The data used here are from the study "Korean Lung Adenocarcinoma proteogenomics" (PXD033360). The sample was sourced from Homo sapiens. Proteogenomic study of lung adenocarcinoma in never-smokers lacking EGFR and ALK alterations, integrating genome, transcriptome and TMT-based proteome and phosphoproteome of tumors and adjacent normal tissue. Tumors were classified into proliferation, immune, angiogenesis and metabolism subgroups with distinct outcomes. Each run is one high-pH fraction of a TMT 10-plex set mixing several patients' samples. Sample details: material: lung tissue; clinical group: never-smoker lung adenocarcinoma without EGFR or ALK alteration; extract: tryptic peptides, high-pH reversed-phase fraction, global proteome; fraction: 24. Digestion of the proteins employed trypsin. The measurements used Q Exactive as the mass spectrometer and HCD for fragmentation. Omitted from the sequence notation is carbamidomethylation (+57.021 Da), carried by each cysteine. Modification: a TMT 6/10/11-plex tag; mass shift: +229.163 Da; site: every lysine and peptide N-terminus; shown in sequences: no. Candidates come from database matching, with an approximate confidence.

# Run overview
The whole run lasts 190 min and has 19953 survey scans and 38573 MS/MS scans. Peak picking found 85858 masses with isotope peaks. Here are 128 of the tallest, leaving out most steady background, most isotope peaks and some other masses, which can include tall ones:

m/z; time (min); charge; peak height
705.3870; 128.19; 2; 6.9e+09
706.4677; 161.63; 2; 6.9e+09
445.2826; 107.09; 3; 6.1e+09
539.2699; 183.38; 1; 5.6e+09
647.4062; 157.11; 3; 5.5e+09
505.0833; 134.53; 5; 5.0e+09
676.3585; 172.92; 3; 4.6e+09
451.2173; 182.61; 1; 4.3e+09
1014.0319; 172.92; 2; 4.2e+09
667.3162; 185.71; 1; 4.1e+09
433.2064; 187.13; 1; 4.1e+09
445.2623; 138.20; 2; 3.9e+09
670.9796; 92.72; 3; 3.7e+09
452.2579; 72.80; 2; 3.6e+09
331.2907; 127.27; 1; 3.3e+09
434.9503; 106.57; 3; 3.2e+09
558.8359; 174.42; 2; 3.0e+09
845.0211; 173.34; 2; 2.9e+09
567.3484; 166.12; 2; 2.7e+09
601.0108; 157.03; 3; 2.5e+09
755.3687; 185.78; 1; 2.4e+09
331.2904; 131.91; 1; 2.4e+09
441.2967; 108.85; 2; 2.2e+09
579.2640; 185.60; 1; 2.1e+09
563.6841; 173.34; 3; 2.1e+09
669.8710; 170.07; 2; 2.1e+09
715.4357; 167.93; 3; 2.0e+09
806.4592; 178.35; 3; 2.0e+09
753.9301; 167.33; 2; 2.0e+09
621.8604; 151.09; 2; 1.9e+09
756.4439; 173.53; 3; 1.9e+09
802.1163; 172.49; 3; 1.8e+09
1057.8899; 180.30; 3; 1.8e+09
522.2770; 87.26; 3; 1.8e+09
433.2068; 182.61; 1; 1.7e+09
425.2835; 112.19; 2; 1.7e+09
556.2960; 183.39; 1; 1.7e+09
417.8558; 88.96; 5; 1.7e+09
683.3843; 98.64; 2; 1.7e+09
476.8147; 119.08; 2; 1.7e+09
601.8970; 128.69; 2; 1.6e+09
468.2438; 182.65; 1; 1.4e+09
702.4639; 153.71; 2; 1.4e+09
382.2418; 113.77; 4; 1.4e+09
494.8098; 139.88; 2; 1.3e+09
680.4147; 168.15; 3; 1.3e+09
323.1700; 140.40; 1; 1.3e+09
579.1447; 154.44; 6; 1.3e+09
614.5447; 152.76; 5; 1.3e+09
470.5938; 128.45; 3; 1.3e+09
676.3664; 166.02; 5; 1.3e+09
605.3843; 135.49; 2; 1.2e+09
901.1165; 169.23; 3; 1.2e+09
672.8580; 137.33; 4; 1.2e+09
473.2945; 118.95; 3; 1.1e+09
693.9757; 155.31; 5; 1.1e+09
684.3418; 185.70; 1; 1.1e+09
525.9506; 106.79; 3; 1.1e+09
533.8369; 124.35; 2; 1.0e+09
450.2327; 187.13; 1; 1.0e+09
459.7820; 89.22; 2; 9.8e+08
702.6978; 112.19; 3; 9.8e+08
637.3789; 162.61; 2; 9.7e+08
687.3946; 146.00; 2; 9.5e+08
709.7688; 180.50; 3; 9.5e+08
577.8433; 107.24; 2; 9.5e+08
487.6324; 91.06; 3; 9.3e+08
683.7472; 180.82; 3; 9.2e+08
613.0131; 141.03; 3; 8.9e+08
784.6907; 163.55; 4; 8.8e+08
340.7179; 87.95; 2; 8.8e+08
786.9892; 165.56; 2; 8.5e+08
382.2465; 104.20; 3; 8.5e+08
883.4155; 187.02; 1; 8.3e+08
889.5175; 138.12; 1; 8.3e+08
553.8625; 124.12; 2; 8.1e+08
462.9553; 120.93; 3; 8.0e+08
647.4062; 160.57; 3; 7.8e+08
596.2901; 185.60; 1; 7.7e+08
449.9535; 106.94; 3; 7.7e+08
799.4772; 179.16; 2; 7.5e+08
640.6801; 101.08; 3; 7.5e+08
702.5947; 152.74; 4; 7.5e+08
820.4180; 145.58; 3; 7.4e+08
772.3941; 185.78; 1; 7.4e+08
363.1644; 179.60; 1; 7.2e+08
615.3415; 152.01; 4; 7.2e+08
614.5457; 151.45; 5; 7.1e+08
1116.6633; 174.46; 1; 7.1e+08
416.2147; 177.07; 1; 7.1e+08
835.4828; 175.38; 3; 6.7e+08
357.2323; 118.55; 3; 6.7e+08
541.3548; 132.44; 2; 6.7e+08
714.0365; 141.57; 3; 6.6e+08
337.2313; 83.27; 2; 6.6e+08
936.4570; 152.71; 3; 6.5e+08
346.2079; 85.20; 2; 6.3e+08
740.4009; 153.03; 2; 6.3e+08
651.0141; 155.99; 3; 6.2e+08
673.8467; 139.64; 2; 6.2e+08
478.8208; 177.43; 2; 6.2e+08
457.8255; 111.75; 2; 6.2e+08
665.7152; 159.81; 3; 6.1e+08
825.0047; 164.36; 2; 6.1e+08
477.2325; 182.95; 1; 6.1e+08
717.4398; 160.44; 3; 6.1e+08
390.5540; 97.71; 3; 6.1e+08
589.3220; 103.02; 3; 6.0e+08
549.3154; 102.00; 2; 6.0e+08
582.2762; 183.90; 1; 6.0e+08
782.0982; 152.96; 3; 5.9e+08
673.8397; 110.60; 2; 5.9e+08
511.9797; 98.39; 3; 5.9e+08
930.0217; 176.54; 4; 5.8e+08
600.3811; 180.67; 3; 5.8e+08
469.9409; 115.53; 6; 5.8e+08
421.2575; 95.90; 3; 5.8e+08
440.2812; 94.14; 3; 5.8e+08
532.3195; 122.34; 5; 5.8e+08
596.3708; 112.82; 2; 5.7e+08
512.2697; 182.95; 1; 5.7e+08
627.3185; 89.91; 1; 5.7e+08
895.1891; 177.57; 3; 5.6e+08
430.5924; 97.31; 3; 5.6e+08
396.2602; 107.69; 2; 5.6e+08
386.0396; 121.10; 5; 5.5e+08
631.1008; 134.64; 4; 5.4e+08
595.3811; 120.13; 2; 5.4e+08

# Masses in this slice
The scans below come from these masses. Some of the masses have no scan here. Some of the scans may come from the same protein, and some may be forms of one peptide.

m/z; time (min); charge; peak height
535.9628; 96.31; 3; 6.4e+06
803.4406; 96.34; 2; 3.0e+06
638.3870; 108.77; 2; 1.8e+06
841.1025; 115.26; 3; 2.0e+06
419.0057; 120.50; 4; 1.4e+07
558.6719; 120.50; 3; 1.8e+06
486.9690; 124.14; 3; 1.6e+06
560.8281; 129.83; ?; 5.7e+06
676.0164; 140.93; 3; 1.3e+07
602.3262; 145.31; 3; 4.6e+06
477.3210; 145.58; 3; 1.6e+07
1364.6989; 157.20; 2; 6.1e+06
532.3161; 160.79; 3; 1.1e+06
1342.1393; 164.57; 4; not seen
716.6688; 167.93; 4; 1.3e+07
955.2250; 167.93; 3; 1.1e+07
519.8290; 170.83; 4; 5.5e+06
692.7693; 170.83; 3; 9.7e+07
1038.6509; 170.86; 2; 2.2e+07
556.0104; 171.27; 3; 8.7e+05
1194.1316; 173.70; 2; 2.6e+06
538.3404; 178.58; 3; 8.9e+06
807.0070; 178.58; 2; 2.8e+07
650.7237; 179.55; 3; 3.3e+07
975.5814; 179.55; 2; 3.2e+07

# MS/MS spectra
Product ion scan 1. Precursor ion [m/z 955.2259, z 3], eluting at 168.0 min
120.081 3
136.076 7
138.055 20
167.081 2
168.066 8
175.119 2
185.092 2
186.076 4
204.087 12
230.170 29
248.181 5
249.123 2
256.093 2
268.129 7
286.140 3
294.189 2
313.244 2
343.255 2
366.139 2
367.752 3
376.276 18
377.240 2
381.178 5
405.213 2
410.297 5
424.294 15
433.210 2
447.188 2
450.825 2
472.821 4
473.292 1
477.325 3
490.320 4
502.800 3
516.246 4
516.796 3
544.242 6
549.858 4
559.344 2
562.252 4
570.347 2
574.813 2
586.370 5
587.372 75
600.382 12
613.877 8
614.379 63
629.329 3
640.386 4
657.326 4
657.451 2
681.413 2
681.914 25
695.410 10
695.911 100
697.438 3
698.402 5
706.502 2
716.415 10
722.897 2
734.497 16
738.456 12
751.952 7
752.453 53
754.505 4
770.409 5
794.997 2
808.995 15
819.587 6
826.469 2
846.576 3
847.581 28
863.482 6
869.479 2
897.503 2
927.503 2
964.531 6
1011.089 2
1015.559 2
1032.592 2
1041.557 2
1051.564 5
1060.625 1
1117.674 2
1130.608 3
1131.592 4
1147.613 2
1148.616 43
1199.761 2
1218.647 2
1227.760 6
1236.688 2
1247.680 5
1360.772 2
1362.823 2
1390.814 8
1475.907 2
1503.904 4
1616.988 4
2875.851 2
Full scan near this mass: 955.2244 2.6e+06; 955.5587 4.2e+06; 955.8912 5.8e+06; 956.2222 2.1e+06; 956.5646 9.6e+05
Leading candidate: FKLPPGEYILVPSTFEPNK, very high
From: Calpain-2 catalytic subunit (CAPN2, P17655)
Marked peaks:
- imm F, 120.081
- imm Y, 136.076
- int(PS-H2O), 167.081
- int(PS), 185.092
- cleaved tag, 230.170
- int(TF), 249.123
- int(PST-H2O), 268.129
- int(PST), 286.140
- y(3)^2, 294.189
- b(2)^2, 367.752
- y(1), 376.276
- b(1), 377.240
- int(PPGE), 381.178
- b(3)^2, 424.294
- int(PSTF), 433.210
- int(PGEY), 447.188
- b(4)^2, 472.821
- y(2)-NH3, 473.292
- y(2), 490.320
- int(PPGEY), 544.242
- b(6)^2, 549.858
- int(PSTFE), 562.252
- y(3)-NH3, 570.347
- y(8)^2, 574.813
- y(3), 587.372
- b(7)^2, 614.379
- int(PPGEYI), 657.326
- b(8)^2, 695.911
- y(4)-H2O, 698.402
- a(2), 706.502
- y(4), 716.415
- b(2), 734.497
- b(9)^2, 752.453
- b(10)^2, 808.995
- a(3), 819.587
- b(3), 847.581
- y(5), 863.482
- y(6), 964.531
- y(7), 1051.564
- y(8)-H2O, 1130.608
- y(8)-NH3, 1131.592
- y(8), 1148.616
- a(7), 1199.761
- b(7), 1227.760
- y(9), 1247.680
- y(10), 1360.772
- a(8), 1362.823
- b(8), 1390.814
- a(9), 1475.907
- b(9), 1503.904
- b(10), 1616.988

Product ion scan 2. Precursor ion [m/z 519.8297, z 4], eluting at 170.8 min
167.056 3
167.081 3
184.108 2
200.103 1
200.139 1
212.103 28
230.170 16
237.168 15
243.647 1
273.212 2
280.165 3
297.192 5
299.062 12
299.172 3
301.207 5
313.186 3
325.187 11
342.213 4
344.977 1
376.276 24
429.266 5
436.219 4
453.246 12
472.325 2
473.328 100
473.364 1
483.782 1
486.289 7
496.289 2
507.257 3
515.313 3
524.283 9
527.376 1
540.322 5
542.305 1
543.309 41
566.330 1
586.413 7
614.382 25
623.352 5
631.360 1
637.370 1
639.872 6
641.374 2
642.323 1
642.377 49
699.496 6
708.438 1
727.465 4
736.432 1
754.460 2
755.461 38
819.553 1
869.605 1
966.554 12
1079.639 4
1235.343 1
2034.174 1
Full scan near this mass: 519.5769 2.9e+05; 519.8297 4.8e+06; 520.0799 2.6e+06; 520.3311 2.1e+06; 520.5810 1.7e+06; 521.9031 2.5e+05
Leading candidate: AQGGVLPNIQAVLLPK, very high
From: Histone H2AX (H2AX, P16104) (or a close relative)
Marked peaks:
- int(PN-CO), 184.108
- int(QA), 200.103
- int(PN), 212.103
- cleaved tag, 230.170
- y(2)^2, 237.168
- a(1), 273.212
- int(QAV), 299.172
- b(1), 301.207
- int(IQA), 313.186
- int(LPN), 325.187
- y(1), 376.276
- b(2), 429.266
- int(PNIQ), 453.246
- y(2), 473.328
- b(3), 486.289
- a(4), 515.313
- int(PNIQA), 524.283
- b(4), 543.309
- y(3), 586.413
- a(5), 614.382
- int(PNIQAV), 623.352
- b(5), 642.377
- y(4), 699.496
- a(6), 727.465
- b(6), 755.461
- y(6), 869.605
- b(8), 966.554
- b(9), 1079.639

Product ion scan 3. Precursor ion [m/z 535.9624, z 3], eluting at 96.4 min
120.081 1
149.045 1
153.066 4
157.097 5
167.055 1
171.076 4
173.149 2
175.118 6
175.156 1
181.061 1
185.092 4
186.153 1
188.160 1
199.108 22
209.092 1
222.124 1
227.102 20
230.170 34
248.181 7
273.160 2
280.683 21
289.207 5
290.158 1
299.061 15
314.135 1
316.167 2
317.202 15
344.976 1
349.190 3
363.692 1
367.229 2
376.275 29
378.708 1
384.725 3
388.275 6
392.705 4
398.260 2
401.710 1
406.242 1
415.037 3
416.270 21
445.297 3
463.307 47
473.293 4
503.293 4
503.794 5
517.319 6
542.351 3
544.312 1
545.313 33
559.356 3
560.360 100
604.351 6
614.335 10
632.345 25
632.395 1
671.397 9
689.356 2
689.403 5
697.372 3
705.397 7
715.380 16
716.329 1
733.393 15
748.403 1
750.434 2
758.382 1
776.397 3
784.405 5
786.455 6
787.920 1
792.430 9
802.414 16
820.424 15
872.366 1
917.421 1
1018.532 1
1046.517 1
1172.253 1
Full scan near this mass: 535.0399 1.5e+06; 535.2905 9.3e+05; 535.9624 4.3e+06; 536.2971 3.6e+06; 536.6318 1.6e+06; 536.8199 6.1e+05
Leading candidate: SVESTSPEPSK, very high
From: Protein SON (SON, P18583)
Marked peaks:
- int(SP-CO), 157.097
- int(SP), 185.092
- int(PE-CO), 199.108
- int(PE-H2O), 209.092
- int(PE), 227.102
- cleaved tag, 230.170
- y(3)^2, 280.683
- a(1), 289.207
- int(SPE), 314.135
- b(1), 317.202
- y(1), 376.275
- y(5)-H2O^2, 384.725
- a(2), 388.275
- b(2)-H2O, 398.260
- b(2), 416.270
- y(2)-H2O, 445.297
- y(2), 463.307
- a(3), 517.319
- y(3)-H2O, 542.351
- b(3), 545.313
- y(3), 560.360
- a(4), 604.351
- b(4)-H2O, 614.335
- b(4), 632.345
- y(4)-H2O, 671.397
- y(4), 689.403
- a(5), 705.397
- b(5)-H2O, 715.380
- b(5), 733.393
- y(5), 786.455
- a(6), 792.430
- b(6)-H2O, 802.414
- b(6), 820.424
- a(8), 1018.532
- b(8), 1046.517

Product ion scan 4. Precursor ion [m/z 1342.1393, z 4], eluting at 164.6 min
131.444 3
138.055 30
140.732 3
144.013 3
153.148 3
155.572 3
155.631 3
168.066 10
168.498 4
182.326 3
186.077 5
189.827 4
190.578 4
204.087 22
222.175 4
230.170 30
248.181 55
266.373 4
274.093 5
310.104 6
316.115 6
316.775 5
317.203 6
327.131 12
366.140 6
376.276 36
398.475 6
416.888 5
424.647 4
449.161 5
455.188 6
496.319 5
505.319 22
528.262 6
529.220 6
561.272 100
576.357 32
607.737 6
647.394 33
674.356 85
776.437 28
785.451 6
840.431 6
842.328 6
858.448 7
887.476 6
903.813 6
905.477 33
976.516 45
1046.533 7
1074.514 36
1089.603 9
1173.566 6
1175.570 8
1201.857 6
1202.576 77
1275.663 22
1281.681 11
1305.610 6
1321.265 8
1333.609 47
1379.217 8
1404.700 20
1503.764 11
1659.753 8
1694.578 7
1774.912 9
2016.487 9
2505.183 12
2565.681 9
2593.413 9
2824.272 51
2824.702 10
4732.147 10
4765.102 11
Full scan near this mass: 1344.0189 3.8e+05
Leading candidate: none found

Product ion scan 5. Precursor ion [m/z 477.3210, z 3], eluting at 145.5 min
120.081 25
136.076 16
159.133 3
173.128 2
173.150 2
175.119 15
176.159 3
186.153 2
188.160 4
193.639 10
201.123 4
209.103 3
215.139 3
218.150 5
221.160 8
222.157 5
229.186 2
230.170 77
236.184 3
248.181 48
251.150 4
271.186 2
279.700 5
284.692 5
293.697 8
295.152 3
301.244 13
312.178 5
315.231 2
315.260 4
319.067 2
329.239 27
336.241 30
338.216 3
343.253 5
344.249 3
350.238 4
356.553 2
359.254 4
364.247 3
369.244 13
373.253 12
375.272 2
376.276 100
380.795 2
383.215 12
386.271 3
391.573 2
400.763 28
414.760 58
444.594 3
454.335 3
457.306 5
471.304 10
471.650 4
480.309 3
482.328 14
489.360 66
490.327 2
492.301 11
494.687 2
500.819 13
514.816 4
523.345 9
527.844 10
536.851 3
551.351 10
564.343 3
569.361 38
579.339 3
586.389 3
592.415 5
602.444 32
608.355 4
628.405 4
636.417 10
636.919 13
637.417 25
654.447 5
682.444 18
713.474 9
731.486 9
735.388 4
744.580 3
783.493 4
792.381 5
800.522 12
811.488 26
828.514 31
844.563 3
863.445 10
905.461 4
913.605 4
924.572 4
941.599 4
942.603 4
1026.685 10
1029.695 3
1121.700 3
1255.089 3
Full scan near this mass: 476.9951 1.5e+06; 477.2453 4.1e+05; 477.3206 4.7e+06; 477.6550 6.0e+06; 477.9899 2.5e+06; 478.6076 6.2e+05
Leading candidate: RLSLELLK, very high
From: Serine/threonine-protein kinase mTOR (MTOR, P42345)
Marked peaks:
- int(LS-CO), 173.128
- b(1)^2, 193.639
- int(LS), 201.123
- cleaved tag, 230.170
- b(3)-H2O^2, 284.692
- b(3)^2, 293.697
- b(4)^2, 350.238
- y(1), 376.276
- b(1), 386.271
- b(5)^2, 414.760
- b(6)^2, 471.304
- parent-NH3^3, 471.650
- b(2)-NH3, 482.328
- y(2), 489.360
- b(7)^2, 527.844
- b(3)-NH3, 569.361
- b(3), 586.389
- y(3), 602.444
- b(4)-NH3, 682.444
- y(4)-H2O, 713.474
- y(4), 731.486
- a(5), 800.522
- b(5)-NH3, 811.488
- b(5), 828.514
- y(5), 844.563
- a(6), 913.605
- b(6)-NH3, 924.572
- b(6), 941.599
- b(6)+i, 942.603
- y(7)-H2O, 1026.685

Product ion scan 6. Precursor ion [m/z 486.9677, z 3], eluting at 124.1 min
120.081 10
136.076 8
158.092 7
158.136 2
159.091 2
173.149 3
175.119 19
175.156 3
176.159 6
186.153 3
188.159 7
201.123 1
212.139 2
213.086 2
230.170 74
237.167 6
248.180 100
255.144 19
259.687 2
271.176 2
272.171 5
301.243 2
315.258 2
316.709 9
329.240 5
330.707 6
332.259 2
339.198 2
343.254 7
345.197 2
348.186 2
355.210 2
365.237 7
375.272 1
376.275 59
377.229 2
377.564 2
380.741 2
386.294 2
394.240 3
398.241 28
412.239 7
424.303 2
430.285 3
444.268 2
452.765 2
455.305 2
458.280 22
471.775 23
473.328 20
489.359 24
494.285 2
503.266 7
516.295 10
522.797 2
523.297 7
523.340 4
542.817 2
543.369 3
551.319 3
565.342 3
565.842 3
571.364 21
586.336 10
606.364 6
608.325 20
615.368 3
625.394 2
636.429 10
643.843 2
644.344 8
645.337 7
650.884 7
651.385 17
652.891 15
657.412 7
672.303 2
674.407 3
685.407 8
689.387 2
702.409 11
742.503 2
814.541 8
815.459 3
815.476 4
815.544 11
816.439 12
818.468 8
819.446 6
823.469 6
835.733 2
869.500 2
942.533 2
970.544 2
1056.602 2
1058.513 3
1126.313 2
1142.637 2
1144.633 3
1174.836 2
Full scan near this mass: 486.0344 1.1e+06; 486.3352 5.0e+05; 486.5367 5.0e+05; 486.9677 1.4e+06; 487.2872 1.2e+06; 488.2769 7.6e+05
Leading candidate: no peptide assigned

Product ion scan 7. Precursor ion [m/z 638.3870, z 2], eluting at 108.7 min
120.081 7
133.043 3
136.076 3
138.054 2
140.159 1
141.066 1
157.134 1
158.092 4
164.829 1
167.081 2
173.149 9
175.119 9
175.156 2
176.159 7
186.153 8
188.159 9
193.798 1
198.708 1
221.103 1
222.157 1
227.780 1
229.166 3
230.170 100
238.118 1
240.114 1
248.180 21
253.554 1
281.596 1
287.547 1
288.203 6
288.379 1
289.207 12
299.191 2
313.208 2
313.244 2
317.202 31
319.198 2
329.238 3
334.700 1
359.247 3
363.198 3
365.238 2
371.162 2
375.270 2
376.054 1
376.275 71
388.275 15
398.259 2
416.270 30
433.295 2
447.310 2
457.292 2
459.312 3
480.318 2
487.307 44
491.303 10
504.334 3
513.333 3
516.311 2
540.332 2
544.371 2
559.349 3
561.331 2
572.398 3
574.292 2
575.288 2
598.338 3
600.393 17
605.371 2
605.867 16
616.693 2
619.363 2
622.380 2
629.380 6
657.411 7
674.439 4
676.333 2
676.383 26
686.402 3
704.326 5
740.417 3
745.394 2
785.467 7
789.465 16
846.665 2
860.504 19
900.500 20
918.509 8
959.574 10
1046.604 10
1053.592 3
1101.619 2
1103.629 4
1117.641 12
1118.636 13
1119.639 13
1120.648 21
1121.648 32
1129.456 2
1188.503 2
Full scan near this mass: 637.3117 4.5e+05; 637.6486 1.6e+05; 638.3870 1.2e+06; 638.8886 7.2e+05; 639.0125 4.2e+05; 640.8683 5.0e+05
Leading candidate: SVALGQDK, very high
From: Centrosomal protein of 97 kDa (CEP97, Q8IW35)
Marked peaks:
- cleaved tag, 230.170
- a(1), 289.207
- b(1), 317.202
- y(1)-NH3, 359.247
- y(1), 376.275
- a(2), 388.275
- b(2)-H2O, 398.259
- b(2), 416.270
- a(3), 459.312
- b(3), 487.307
- y(2), 491.303
- a(4), 572.398
- b(4), 600.393
- y(3), 619.363
- parent-H2O^2, 629.380
- b(5), 657.411
- y(4), 676.383
- b(6), 785.467
- y(5), 789.465
- y(6), 860.504
- b(7), 900.500
- y(7), 959.574

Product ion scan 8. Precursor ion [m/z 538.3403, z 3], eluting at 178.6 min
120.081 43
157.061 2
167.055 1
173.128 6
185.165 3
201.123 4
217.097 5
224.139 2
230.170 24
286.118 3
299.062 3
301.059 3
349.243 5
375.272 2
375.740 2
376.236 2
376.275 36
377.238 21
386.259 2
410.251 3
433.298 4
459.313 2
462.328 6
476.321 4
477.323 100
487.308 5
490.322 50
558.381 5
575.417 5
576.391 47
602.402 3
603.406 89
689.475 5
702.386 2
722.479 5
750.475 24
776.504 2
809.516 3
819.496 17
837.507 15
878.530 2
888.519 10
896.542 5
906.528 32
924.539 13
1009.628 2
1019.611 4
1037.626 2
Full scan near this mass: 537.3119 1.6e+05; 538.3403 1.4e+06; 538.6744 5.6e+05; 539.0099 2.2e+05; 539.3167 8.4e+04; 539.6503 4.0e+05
Leading candidate: FLLFSSLVTK, very high
From: BOS complex subunit NOMO1 (NOMO1, Q15155) (or a close relative)
Marked peaks:
- imm F, 120.081
- int(SL-CO), 173.128
- int(SL), 201.123
- cleaved tag, 230.170
- a(1), 349.243
- y(1), 376.275
- b(1), 377.238
- y(2)-H2O, 459.313
- a(2), 462.328
- y(2), 477.323
- b(2), 490.322
- y(3)-H2O, 558.381
- a(3), 575.417
- y(3), 576.391
- b(3), 603.406
- y(4), 689.475
- a(4), 722.479
- b(4), 750.475
- y(5), 776.504
- a(5), 809.516
- b(5)-H2O, 819.496
- b(5), 837.507
- a(6), 896.542
- b(6)-H2O, 906.528
- b(6), 924.539
- a(7), 1009.628
- b(7)-H2O, 1019.611
- b(7), 1037.626

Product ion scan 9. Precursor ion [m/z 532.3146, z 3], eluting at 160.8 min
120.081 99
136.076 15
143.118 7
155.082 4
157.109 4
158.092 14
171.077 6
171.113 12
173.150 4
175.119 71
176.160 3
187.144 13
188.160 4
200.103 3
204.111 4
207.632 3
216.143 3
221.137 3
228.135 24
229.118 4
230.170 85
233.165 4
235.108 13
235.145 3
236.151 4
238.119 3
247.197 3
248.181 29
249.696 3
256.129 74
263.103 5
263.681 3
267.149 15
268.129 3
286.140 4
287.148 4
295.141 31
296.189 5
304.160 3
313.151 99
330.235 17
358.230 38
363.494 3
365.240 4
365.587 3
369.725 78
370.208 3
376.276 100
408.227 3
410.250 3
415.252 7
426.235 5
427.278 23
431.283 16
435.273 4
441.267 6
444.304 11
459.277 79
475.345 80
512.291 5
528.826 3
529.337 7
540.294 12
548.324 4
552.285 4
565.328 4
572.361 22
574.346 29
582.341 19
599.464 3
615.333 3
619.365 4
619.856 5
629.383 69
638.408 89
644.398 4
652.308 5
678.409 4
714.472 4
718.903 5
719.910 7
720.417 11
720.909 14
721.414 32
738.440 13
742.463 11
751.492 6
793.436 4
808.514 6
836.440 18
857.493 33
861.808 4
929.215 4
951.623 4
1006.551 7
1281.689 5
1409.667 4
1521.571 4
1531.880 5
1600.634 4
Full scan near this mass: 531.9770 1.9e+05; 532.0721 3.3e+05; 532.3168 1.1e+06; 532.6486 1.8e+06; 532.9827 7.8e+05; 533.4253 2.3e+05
Leading candidate: QTIGLDFFLRR, very high
From: Ras-related protein Rab-28 (RAB28, P51157)
Marked peaks:
- imm F, 120.081
- int(IG-CO), 143.118
- y(1)-H2O, 157.109
- y(1)-NH3, 158.092
- int(IG), 171.113
- y(1), 175.119
- int(LD), 229.118
- cleaved tag, 230.170
- int(DF-CO), 235.108
- int(DF), 263.103
- int(GLD), 286.140
- y(4)^2, 296.189
- a(1), 330.235
- b(1), 358.230
- y(5)^2, 369.725
- int(FFL), 408.227
- y(3)-NH3, 427.278
- a(2), 431.283
- b(2)-H2O, 441.267
- y(3), 444.304
- b(2), 459.277
- y(8)^2, 512.291
- b(3), 572.361
- y(4)-NH3, 574.346
- b(4), 629.383
- a(5), 714.472
- y(5)-NH3, 721.414
- y(5), 738.440
- b(5), 742.463
- y(6)-NH3, 836.440
- b(6), 857.493
- y(8)-NH3, 1006.551

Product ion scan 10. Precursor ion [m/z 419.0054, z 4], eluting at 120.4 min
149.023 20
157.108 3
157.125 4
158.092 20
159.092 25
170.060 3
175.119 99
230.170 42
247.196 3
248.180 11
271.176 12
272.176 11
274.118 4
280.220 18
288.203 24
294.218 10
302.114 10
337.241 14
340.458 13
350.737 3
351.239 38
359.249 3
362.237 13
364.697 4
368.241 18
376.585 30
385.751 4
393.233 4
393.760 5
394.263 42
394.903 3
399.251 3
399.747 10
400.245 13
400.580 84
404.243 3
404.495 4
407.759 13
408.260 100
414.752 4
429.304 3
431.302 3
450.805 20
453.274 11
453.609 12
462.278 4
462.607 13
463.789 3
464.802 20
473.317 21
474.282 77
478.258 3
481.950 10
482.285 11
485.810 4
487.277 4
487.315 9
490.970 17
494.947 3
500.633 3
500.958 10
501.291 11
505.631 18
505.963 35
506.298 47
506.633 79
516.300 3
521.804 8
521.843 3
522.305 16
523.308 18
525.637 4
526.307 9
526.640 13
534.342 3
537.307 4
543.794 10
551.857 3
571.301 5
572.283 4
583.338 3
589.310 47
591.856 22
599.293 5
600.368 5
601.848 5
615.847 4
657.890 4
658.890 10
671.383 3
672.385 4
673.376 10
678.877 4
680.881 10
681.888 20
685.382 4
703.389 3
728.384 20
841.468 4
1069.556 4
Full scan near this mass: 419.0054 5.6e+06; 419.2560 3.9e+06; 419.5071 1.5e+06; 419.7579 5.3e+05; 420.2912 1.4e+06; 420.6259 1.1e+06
Leading candidate: KNNLRDWLR, very high
From: Large ribosomal subunit protein eL22 (RPL22, P35268) (or a close relative)
Marked peaks:
- y(1)-H2O, 157.108
- y(1)-NH3, 158.092
- imm W, 159.092
- y(1), 175.119
- cleaved tag, 230.170
- y(2)-NH3, 271.176
- int(DW-CO), 274.118
- y(2), 288.203
- b(1)^2, 294.218
- int(DW), 302.114
- b(2)^2, 351.239
- b(5)^3, 362.237
- y(5)-NH3^2, 364.697
- b(3)-H2O^2, 399.251
- b(3)-NH3^2, 399.747
- b(6)^3, 400.580
- b(3)^2, 408.260
- parent-NH3^4, 414.752
- b(7)^3, 462.607
- b(4)^2, 464.802
- y(3), 474.282
- y(7)-NH3^2, 478.258
- b(5)-NH3^2, 534.342
- y(8)^2, 543.794
- y(4)-H2O, 571.301
- y(4)-NH3, 572.283
- y(4), 589.310
- b(6)-NH3^2, 591.856
- b(6)^2, 600.368
- y(5)-NH3, 728.384
- y(6)-NH3, 841.468
- y(8)-NH3, 1069.556

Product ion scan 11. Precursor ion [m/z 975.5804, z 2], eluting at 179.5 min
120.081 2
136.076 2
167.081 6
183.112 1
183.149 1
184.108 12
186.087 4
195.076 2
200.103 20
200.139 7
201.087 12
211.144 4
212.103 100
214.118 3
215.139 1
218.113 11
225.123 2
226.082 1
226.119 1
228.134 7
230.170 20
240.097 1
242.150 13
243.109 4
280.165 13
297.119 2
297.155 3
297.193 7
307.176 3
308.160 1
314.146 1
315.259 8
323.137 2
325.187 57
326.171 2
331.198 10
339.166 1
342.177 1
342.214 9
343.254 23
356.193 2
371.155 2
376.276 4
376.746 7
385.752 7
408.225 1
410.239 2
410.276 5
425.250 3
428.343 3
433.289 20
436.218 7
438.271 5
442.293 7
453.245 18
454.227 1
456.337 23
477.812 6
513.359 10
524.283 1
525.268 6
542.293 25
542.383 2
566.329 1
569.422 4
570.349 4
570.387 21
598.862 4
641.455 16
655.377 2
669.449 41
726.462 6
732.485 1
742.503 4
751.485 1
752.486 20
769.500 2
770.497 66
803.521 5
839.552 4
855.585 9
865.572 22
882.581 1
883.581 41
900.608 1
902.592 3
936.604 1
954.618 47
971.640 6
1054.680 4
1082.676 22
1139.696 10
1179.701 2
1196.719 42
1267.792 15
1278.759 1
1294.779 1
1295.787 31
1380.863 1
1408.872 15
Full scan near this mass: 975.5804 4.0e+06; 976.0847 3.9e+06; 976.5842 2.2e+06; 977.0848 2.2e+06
Leading candidate: LLGGVTIAQGGVLPNIQA, very high
From: Histone H2AX (H2AX, P16104) (or a close relative)
Marked peaks:
- int(LP-CO), 183.149
- int(PN-CO), 184.108
- int(QG), 186.087
- y(2)-H2O, 200.103
- int(NI-CO), 200.139
- y(2)-NH3, 201.087
- int(LP), 211.144
- int(PN), 212.103
- int(GGV), 214.118
- int(TI), 215.139
- y(2), 218.113
- int(NI), 228.134
- cleaved tag, 230.170
- int(IQ), 242.150
- int(QGG), 243.109
- int(AQGG), 314.146
- a(1), 315.259
- int(LPN), 325.187
- y(3), 331.198
- int(QGGV), 342.177
- b(1), 343.254
- int(NIQ), 356.193
- a(2), 428.343
- int(LPNI), 438.271
- int(PNIQ), 453.245
- b(2), 456.337
- b(3), 513.359
- y(5)-NH3, 525.268
- y(5), 542.293
- a(5), 641.455
- y(6), 655.377
- b(5), 669.449
- a(6), 742.503
- b(6)-H2O, 752.486
- b(6), 770.497
- a(7), 855.585
- b(7)-H2O, 865.572
- b(7), 883.581
- b(8)-H2O, 936.604
- b(8), 954.618
- a(9), 1054.680
- b(9), 1082.676
- b(10), 1139.696
- b(11)-NH3, 1179.701
- b(11), 1196.719
- a(12), 1267.792
- b(12)-NH3, 1278.759
- b(12), 1295.787
- b(13), 1408.872

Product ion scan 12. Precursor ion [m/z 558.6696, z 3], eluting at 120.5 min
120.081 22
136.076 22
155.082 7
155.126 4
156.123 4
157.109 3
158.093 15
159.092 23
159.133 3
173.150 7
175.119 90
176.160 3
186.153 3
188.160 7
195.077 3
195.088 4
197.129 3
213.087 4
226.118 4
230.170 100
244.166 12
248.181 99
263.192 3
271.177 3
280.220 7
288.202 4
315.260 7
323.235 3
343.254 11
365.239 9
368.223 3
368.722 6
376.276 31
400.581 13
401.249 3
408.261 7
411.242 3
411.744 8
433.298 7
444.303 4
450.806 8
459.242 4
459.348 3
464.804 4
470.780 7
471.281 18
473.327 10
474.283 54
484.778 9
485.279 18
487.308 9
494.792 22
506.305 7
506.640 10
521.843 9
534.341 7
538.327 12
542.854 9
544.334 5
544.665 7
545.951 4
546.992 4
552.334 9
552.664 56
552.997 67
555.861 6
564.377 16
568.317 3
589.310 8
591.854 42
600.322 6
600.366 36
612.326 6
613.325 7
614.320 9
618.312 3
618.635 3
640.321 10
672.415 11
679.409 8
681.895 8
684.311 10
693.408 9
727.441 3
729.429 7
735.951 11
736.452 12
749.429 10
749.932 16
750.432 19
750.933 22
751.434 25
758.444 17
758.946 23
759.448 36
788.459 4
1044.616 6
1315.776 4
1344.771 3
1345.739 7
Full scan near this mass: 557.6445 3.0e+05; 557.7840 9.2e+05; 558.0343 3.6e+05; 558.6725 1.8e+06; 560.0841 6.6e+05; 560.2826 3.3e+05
Leading candidate: KNNLRDWLR picked at isotope +1, high
From: Large ribosomal subunit protein eL22 (RPL22, P35268) (or a close relative)
Marked peaks:
- y(1)-H2O, 157.109
- y(1)-NH3, 158.093
- imm W, 159.092
- y(1), 175.119
- cleaved tag, 230.170
- y(2)-NH3, 271.177
- y(2), 288.202
- b(3)^2, 408.261
- b(4)^2, 464.804
- y(3), 474.283
- b(5)-NH3^2, 534.341
- b(5)^2, 542.854
- parent-H2O^3, 552.334
- parent-NH3^3, 552.664
- parent-NH3^3+i, 552.997
- y(4), 589.310
- b(6)-NH3^2, 591.854
- b(6)^2, 600.366
- b(7)^2, 693.408

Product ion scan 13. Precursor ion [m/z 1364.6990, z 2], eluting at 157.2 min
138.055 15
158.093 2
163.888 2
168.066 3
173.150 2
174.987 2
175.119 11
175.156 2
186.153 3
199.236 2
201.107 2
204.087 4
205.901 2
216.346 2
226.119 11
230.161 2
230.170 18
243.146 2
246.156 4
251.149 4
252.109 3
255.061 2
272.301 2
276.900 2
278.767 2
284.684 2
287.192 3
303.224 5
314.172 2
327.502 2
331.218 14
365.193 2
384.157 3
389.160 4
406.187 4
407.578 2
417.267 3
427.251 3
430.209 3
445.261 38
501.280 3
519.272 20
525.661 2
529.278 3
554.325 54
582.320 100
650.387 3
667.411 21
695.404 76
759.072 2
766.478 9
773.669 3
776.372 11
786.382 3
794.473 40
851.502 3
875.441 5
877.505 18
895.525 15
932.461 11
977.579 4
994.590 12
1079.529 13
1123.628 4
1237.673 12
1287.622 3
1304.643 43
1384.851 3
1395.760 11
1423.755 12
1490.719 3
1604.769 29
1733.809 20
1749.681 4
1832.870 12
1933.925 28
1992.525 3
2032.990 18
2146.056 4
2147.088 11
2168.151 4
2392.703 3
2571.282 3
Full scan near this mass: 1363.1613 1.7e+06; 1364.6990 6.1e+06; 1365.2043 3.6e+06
Leading candidate: TNHLVTVEGGWPQFGVGAEICAR picked at isotope +1, very high
From: Pyruvate dehydrogenase E1 component subunit beta, mitochondrial (PDHB, P11177)
Marked peaks:
- y(1)-NH3, 158.093
- y(1), 175.119
- int(PQ), 226.119
- cleaved tag, 230.170
- y(2), 246.156
- int(HL), 251.149
- int(NH), 252.109
- a(1), 303.224
- int(AEI), 314.172
- b(1), 331.218
- int(NHL), 365.193
- y(3)-NH3, 389.160
- y(3), 406.187
- a(2), 417.267
- b(2)-H2O, 427.251
- int(PQFG), 430.209
- b(2), 445.261
- y(4), 519.272
- int(PQFGV), 529.278
- a(3), 554.325
- b(3), 582.320
- a(4), 667.411
- b(4), 695.404
- a(5), 766.478
- y(7), 776.372
- b(5), 794.473
- y(8), 875.441
- b(6)-H2O, 877.505
- b(6), 895.525
- y(9), 932.461
- b(7), 994.590
- y(10), 1079.529
- b(8), 1123.628
- b(10), 1237.673
- y(12)-NH3, 1287.622
- y(12), 1304.643
- a(11), 1395.760
- b(11), 1423.755
- y(13), 1490.719
- y(15), 1604.769
- y(16), 1733.809
- y(17), 1832.870
- y(18), 1933.925
- y(19), 2032.990

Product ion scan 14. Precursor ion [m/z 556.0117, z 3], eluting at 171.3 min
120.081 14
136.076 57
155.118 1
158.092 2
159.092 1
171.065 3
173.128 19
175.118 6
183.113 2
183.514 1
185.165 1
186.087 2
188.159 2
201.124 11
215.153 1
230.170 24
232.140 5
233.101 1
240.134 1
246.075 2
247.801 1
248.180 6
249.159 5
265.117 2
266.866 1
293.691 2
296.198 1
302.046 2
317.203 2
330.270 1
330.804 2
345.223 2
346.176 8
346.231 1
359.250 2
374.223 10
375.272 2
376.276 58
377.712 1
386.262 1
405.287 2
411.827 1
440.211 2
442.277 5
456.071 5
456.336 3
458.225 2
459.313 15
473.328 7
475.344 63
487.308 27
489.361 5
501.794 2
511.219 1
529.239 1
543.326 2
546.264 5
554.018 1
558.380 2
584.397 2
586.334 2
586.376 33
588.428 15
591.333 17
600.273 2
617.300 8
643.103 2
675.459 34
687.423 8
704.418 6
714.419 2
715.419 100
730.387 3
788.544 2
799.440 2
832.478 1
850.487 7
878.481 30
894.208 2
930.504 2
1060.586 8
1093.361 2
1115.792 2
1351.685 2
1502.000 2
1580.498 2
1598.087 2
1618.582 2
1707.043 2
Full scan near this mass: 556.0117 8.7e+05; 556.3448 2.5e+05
Leading candidate: SGIVEYLSLVK, very high
From: DNA primase small subunit (PRIM1, P49642)
Marked peaks:
- imm Y, 136.076
- int(LS-CO), 173.128
- int(LS-H2O), 183.113
- int(LS), 201.124
- cleaved tag, 230.170
- b(1), 317.203
- a(2), 346.231
- y(1)-NH3, 359.250
- b(2), 374.223
- y(1), 376.276
- y(5)-NH3^2, 386.262
- a(3), 459.313
- y(2), 475.344
- b(3), 487.308
- a(4), 558.380
- b(4), 586.376
- y(3), 588.428
- y(4), 675.459
- a(5), 687.423
- b(5), 715.419
- y(5), 788.544
- a(6), 850.487
- b(6), 878.481
- b(8)-H2O, 1060.586

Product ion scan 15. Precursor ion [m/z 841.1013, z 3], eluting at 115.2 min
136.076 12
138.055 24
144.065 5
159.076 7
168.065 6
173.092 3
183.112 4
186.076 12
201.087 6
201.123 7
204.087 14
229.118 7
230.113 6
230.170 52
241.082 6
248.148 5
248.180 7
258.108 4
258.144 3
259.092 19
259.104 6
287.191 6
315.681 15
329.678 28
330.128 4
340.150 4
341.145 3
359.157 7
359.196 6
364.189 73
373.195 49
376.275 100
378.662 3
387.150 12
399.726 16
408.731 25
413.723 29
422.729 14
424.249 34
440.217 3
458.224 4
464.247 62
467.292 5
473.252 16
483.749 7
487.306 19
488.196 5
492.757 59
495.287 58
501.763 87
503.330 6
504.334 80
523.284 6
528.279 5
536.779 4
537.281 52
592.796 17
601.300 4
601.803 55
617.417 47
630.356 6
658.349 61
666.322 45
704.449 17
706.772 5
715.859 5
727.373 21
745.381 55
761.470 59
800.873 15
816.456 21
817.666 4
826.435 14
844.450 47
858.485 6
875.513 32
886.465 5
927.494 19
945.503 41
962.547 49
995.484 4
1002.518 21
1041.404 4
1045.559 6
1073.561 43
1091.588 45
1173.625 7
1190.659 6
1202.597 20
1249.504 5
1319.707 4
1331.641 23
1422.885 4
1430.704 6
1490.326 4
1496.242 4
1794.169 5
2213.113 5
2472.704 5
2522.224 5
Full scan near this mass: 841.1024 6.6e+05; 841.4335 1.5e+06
Leading candidate: GHAYSVTGAEEVESNGSLQK, very high
From: Calpain-2 catalytic subunit (CAPN2, P17655)
Marked peaks:
- imm Y, 136.076
- int(TG), 159.076
- int(AE-CO), 173.092
- int(VT-H2O), 183.112
- int(AE), 201.087
- int(VT), 201.123
- int(EV), 229.118
- int(TGA), 230.113
- cleaved tag, 230.170
- int(EE-H2O), 241.082
- b(3)^2, 248.148
- int(GAE), 258.108
- int(VTG), 258.144
- int(EE), 259.092
- int(SNG), 259.104
- b(1), 287.191
- b(4)^2, 329.678
- int(AEE), 330.128
- int(TGAE), 359.157
- b(5)-H2O^2, 364.189
- b(5)^2, 373.195
- y(1), 376.275
- int(GAEE), 387.150
- b(6)-H2O^2, 413.723
- b(6)^2, 422.729
- b(2), 424.249
- b(7)-H2O^2, 464.247
- a(3), 467.292
- b(7)^2, 473.252
- y(2)-NH3, 487.306
- b(8)-H2O^2, 492.757
- b(3), 495.287
- b(8)^2, 501.763
- y(2), 504.334
- b(9)-H2O^2, 528.279
- b(9)^2, 537.281
- b(10)-H2O^2, 592.796
- b(10)^2, 601.803
- y(3), 617.417
- a(4), 630.356
- b(4), 658.349
- b(11)^2, 666.322
- y(4), 704.449
- b(12)^2, 715.859
- b(5)-H2O, 727.373
- b(5), 745.381
- y(5), 761.470
- a(6), 816.456
- b(6)-H2O, 826.435
- b(6), 844.450
- y(6)-NH3, 858.485
- y(6), 875.513
- b(7)-H2O, 927.494
- b(7), 945.503
- y(7), 962.547
- b(8), 1002.518
- a(9), 1045.559
- b(9), 1073.561
- y(8), 1091.588
- y(9)-NH3, 1173.625
- y(9), 1190.659
- b(10), 1202.597
- y(10), 1319.707
- b(11), 1331.641
- b(12), 1430.704

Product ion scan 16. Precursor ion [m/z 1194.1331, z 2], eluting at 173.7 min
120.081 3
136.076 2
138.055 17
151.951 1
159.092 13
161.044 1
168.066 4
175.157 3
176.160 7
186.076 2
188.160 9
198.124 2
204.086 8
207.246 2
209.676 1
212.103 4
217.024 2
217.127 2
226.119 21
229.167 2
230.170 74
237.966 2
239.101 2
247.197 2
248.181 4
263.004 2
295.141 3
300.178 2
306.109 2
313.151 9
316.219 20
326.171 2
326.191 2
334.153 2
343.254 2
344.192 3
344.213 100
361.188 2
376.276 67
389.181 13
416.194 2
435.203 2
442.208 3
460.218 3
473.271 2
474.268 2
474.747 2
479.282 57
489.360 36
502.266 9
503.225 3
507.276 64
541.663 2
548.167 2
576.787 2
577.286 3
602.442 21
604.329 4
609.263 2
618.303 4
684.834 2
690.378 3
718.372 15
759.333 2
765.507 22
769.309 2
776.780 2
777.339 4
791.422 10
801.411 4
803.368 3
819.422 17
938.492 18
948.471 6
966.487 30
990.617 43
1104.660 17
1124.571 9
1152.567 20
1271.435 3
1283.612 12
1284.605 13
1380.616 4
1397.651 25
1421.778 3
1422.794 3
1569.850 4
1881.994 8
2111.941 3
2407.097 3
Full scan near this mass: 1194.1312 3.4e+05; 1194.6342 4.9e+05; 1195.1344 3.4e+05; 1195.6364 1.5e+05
Leading candidate: NYPNTFWMNPQYLIK, very high
From: Calpain-2 catalytic subunit (CAPN2, P17655)
Marked peaks:
- imm F, 120.081
- imm Y, 136.076
- imm W, 159.092
- int(PQ-CO), 198.124
- int(PN), 212.103
- int(PQ), 226.119
- cleaved tag, 230.170
- int(PNT-H2O), 295.141
- int(PNT), 313.151
- a(1), 316.219
- int(FW), 334.153
- b(1), 344.213
- y(1), 376.276
- int(PQY), 389.181
- int(TFW), 435.203
- int(PNTF), 460.218
- a(2), 479.282
- y(2), 489.360
- int(PQYL), 502.266
- int(NPQY), 503.225
- b(2), 507.276
- y(3), 602.442
- b(3), 604.329
- a(4), 690.378
- b(4), 718.372
- y(4), 765.507
- int(PNTFWM), 777.339
- a(5), 791.422
- b(5)-H2O, 801.411
- b(5), 819.422
- a(6), 938.492
- b(6)-H2O, 948.471
- b(6), 966.487
- y(6), 990.617
- y(7), 1104.660
- a(7), 1124.571
- b(7), 1152.567
- b(8), 1283.612
- b(8)+i, 1284.605
- b(9)-NH3, 1380.616
- b(9), 1397.651
- y(9), 1421.778
- y(9)+i, 1422.794

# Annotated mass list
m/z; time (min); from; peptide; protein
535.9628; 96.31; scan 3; SVESTSPEPSK; SON
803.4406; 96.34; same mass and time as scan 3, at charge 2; SVESTSPEPSK; SON
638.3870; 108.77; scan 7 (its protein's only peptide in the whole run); SVALGQDK; CEP97 (rests on one peptide)
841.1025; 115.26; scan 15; GHAYSVTGAEEVESNGSLQK; CAPN2
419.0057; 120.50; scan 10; KNNLRDWLR; RPL22 (or a close relative)
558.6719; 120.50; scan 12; KNNLRDWLR picked at isotope +1; RPL22 (or a close relative)
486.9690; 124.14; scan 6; unlabelled; -
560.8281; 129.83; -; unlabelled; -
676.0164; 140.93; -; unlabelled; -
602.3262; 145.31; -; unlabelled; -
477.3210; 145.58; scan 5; RLSLELLK; MTOR
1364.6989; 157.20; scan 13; TNHLVTVEGGWPQFGVGAEICAR picked at isotope +1; PDHB
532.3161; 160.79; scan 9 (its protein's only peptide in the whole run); QTIGLDFFLRR; RAB28 (rests on one peptide)
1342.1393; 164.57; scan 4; unlabelled; -
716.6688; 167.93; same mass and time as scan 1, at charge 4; FKLPPGEYILVPSTFEPNK; CAPN2
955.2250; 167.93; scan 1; FKLPPGEYILVPSTFEPNK; CAPN2
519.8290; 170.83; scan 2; AQGGVLPNIQAVLLPK; H2AX (or a close relative)
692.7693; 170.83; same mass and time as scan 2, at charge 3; AQGGVLPNIQAVLLPK; H2AX (or a close relative)
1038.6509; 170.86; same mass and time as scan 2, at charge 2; AQGGVLPNIQAVLLPK; H2AX (or a close relative)
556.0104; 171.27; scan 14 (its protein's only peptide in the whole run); SGIVEYLSLVK; PRIM1 (rests on one peptide)
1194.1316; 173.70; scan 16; NYPNTFWMNPQYLIK; CAPN2
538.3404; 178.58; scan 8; FLLFSSLVTK; NOMO1 (or a close relative)
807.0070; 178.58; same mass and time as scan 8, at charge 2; FLLFSSLVTK; NOMO1 (or a close relative)
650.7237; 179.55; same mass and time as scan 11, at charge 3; LLGGVTIAQGGVLPNIQA; H2AX (or a close relative)
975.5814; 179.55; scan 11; LLGGVTIAQGGVLPNIQA; H2AX (or a close relative)

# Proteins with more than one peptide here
- Scans 1, 15 and 16: 3 peptides of Calpain-2 catalytic subunit (CAPN2, P17655). These scans cover residues 261-280, 376-390 and 475-493 of its 700 residues.
- Scans 2 and 11: 2 peptides of Histone H2AX (H2AX, P16104). These scans cover residues 97-119 of its 143 residues. Each could also come from a close relative.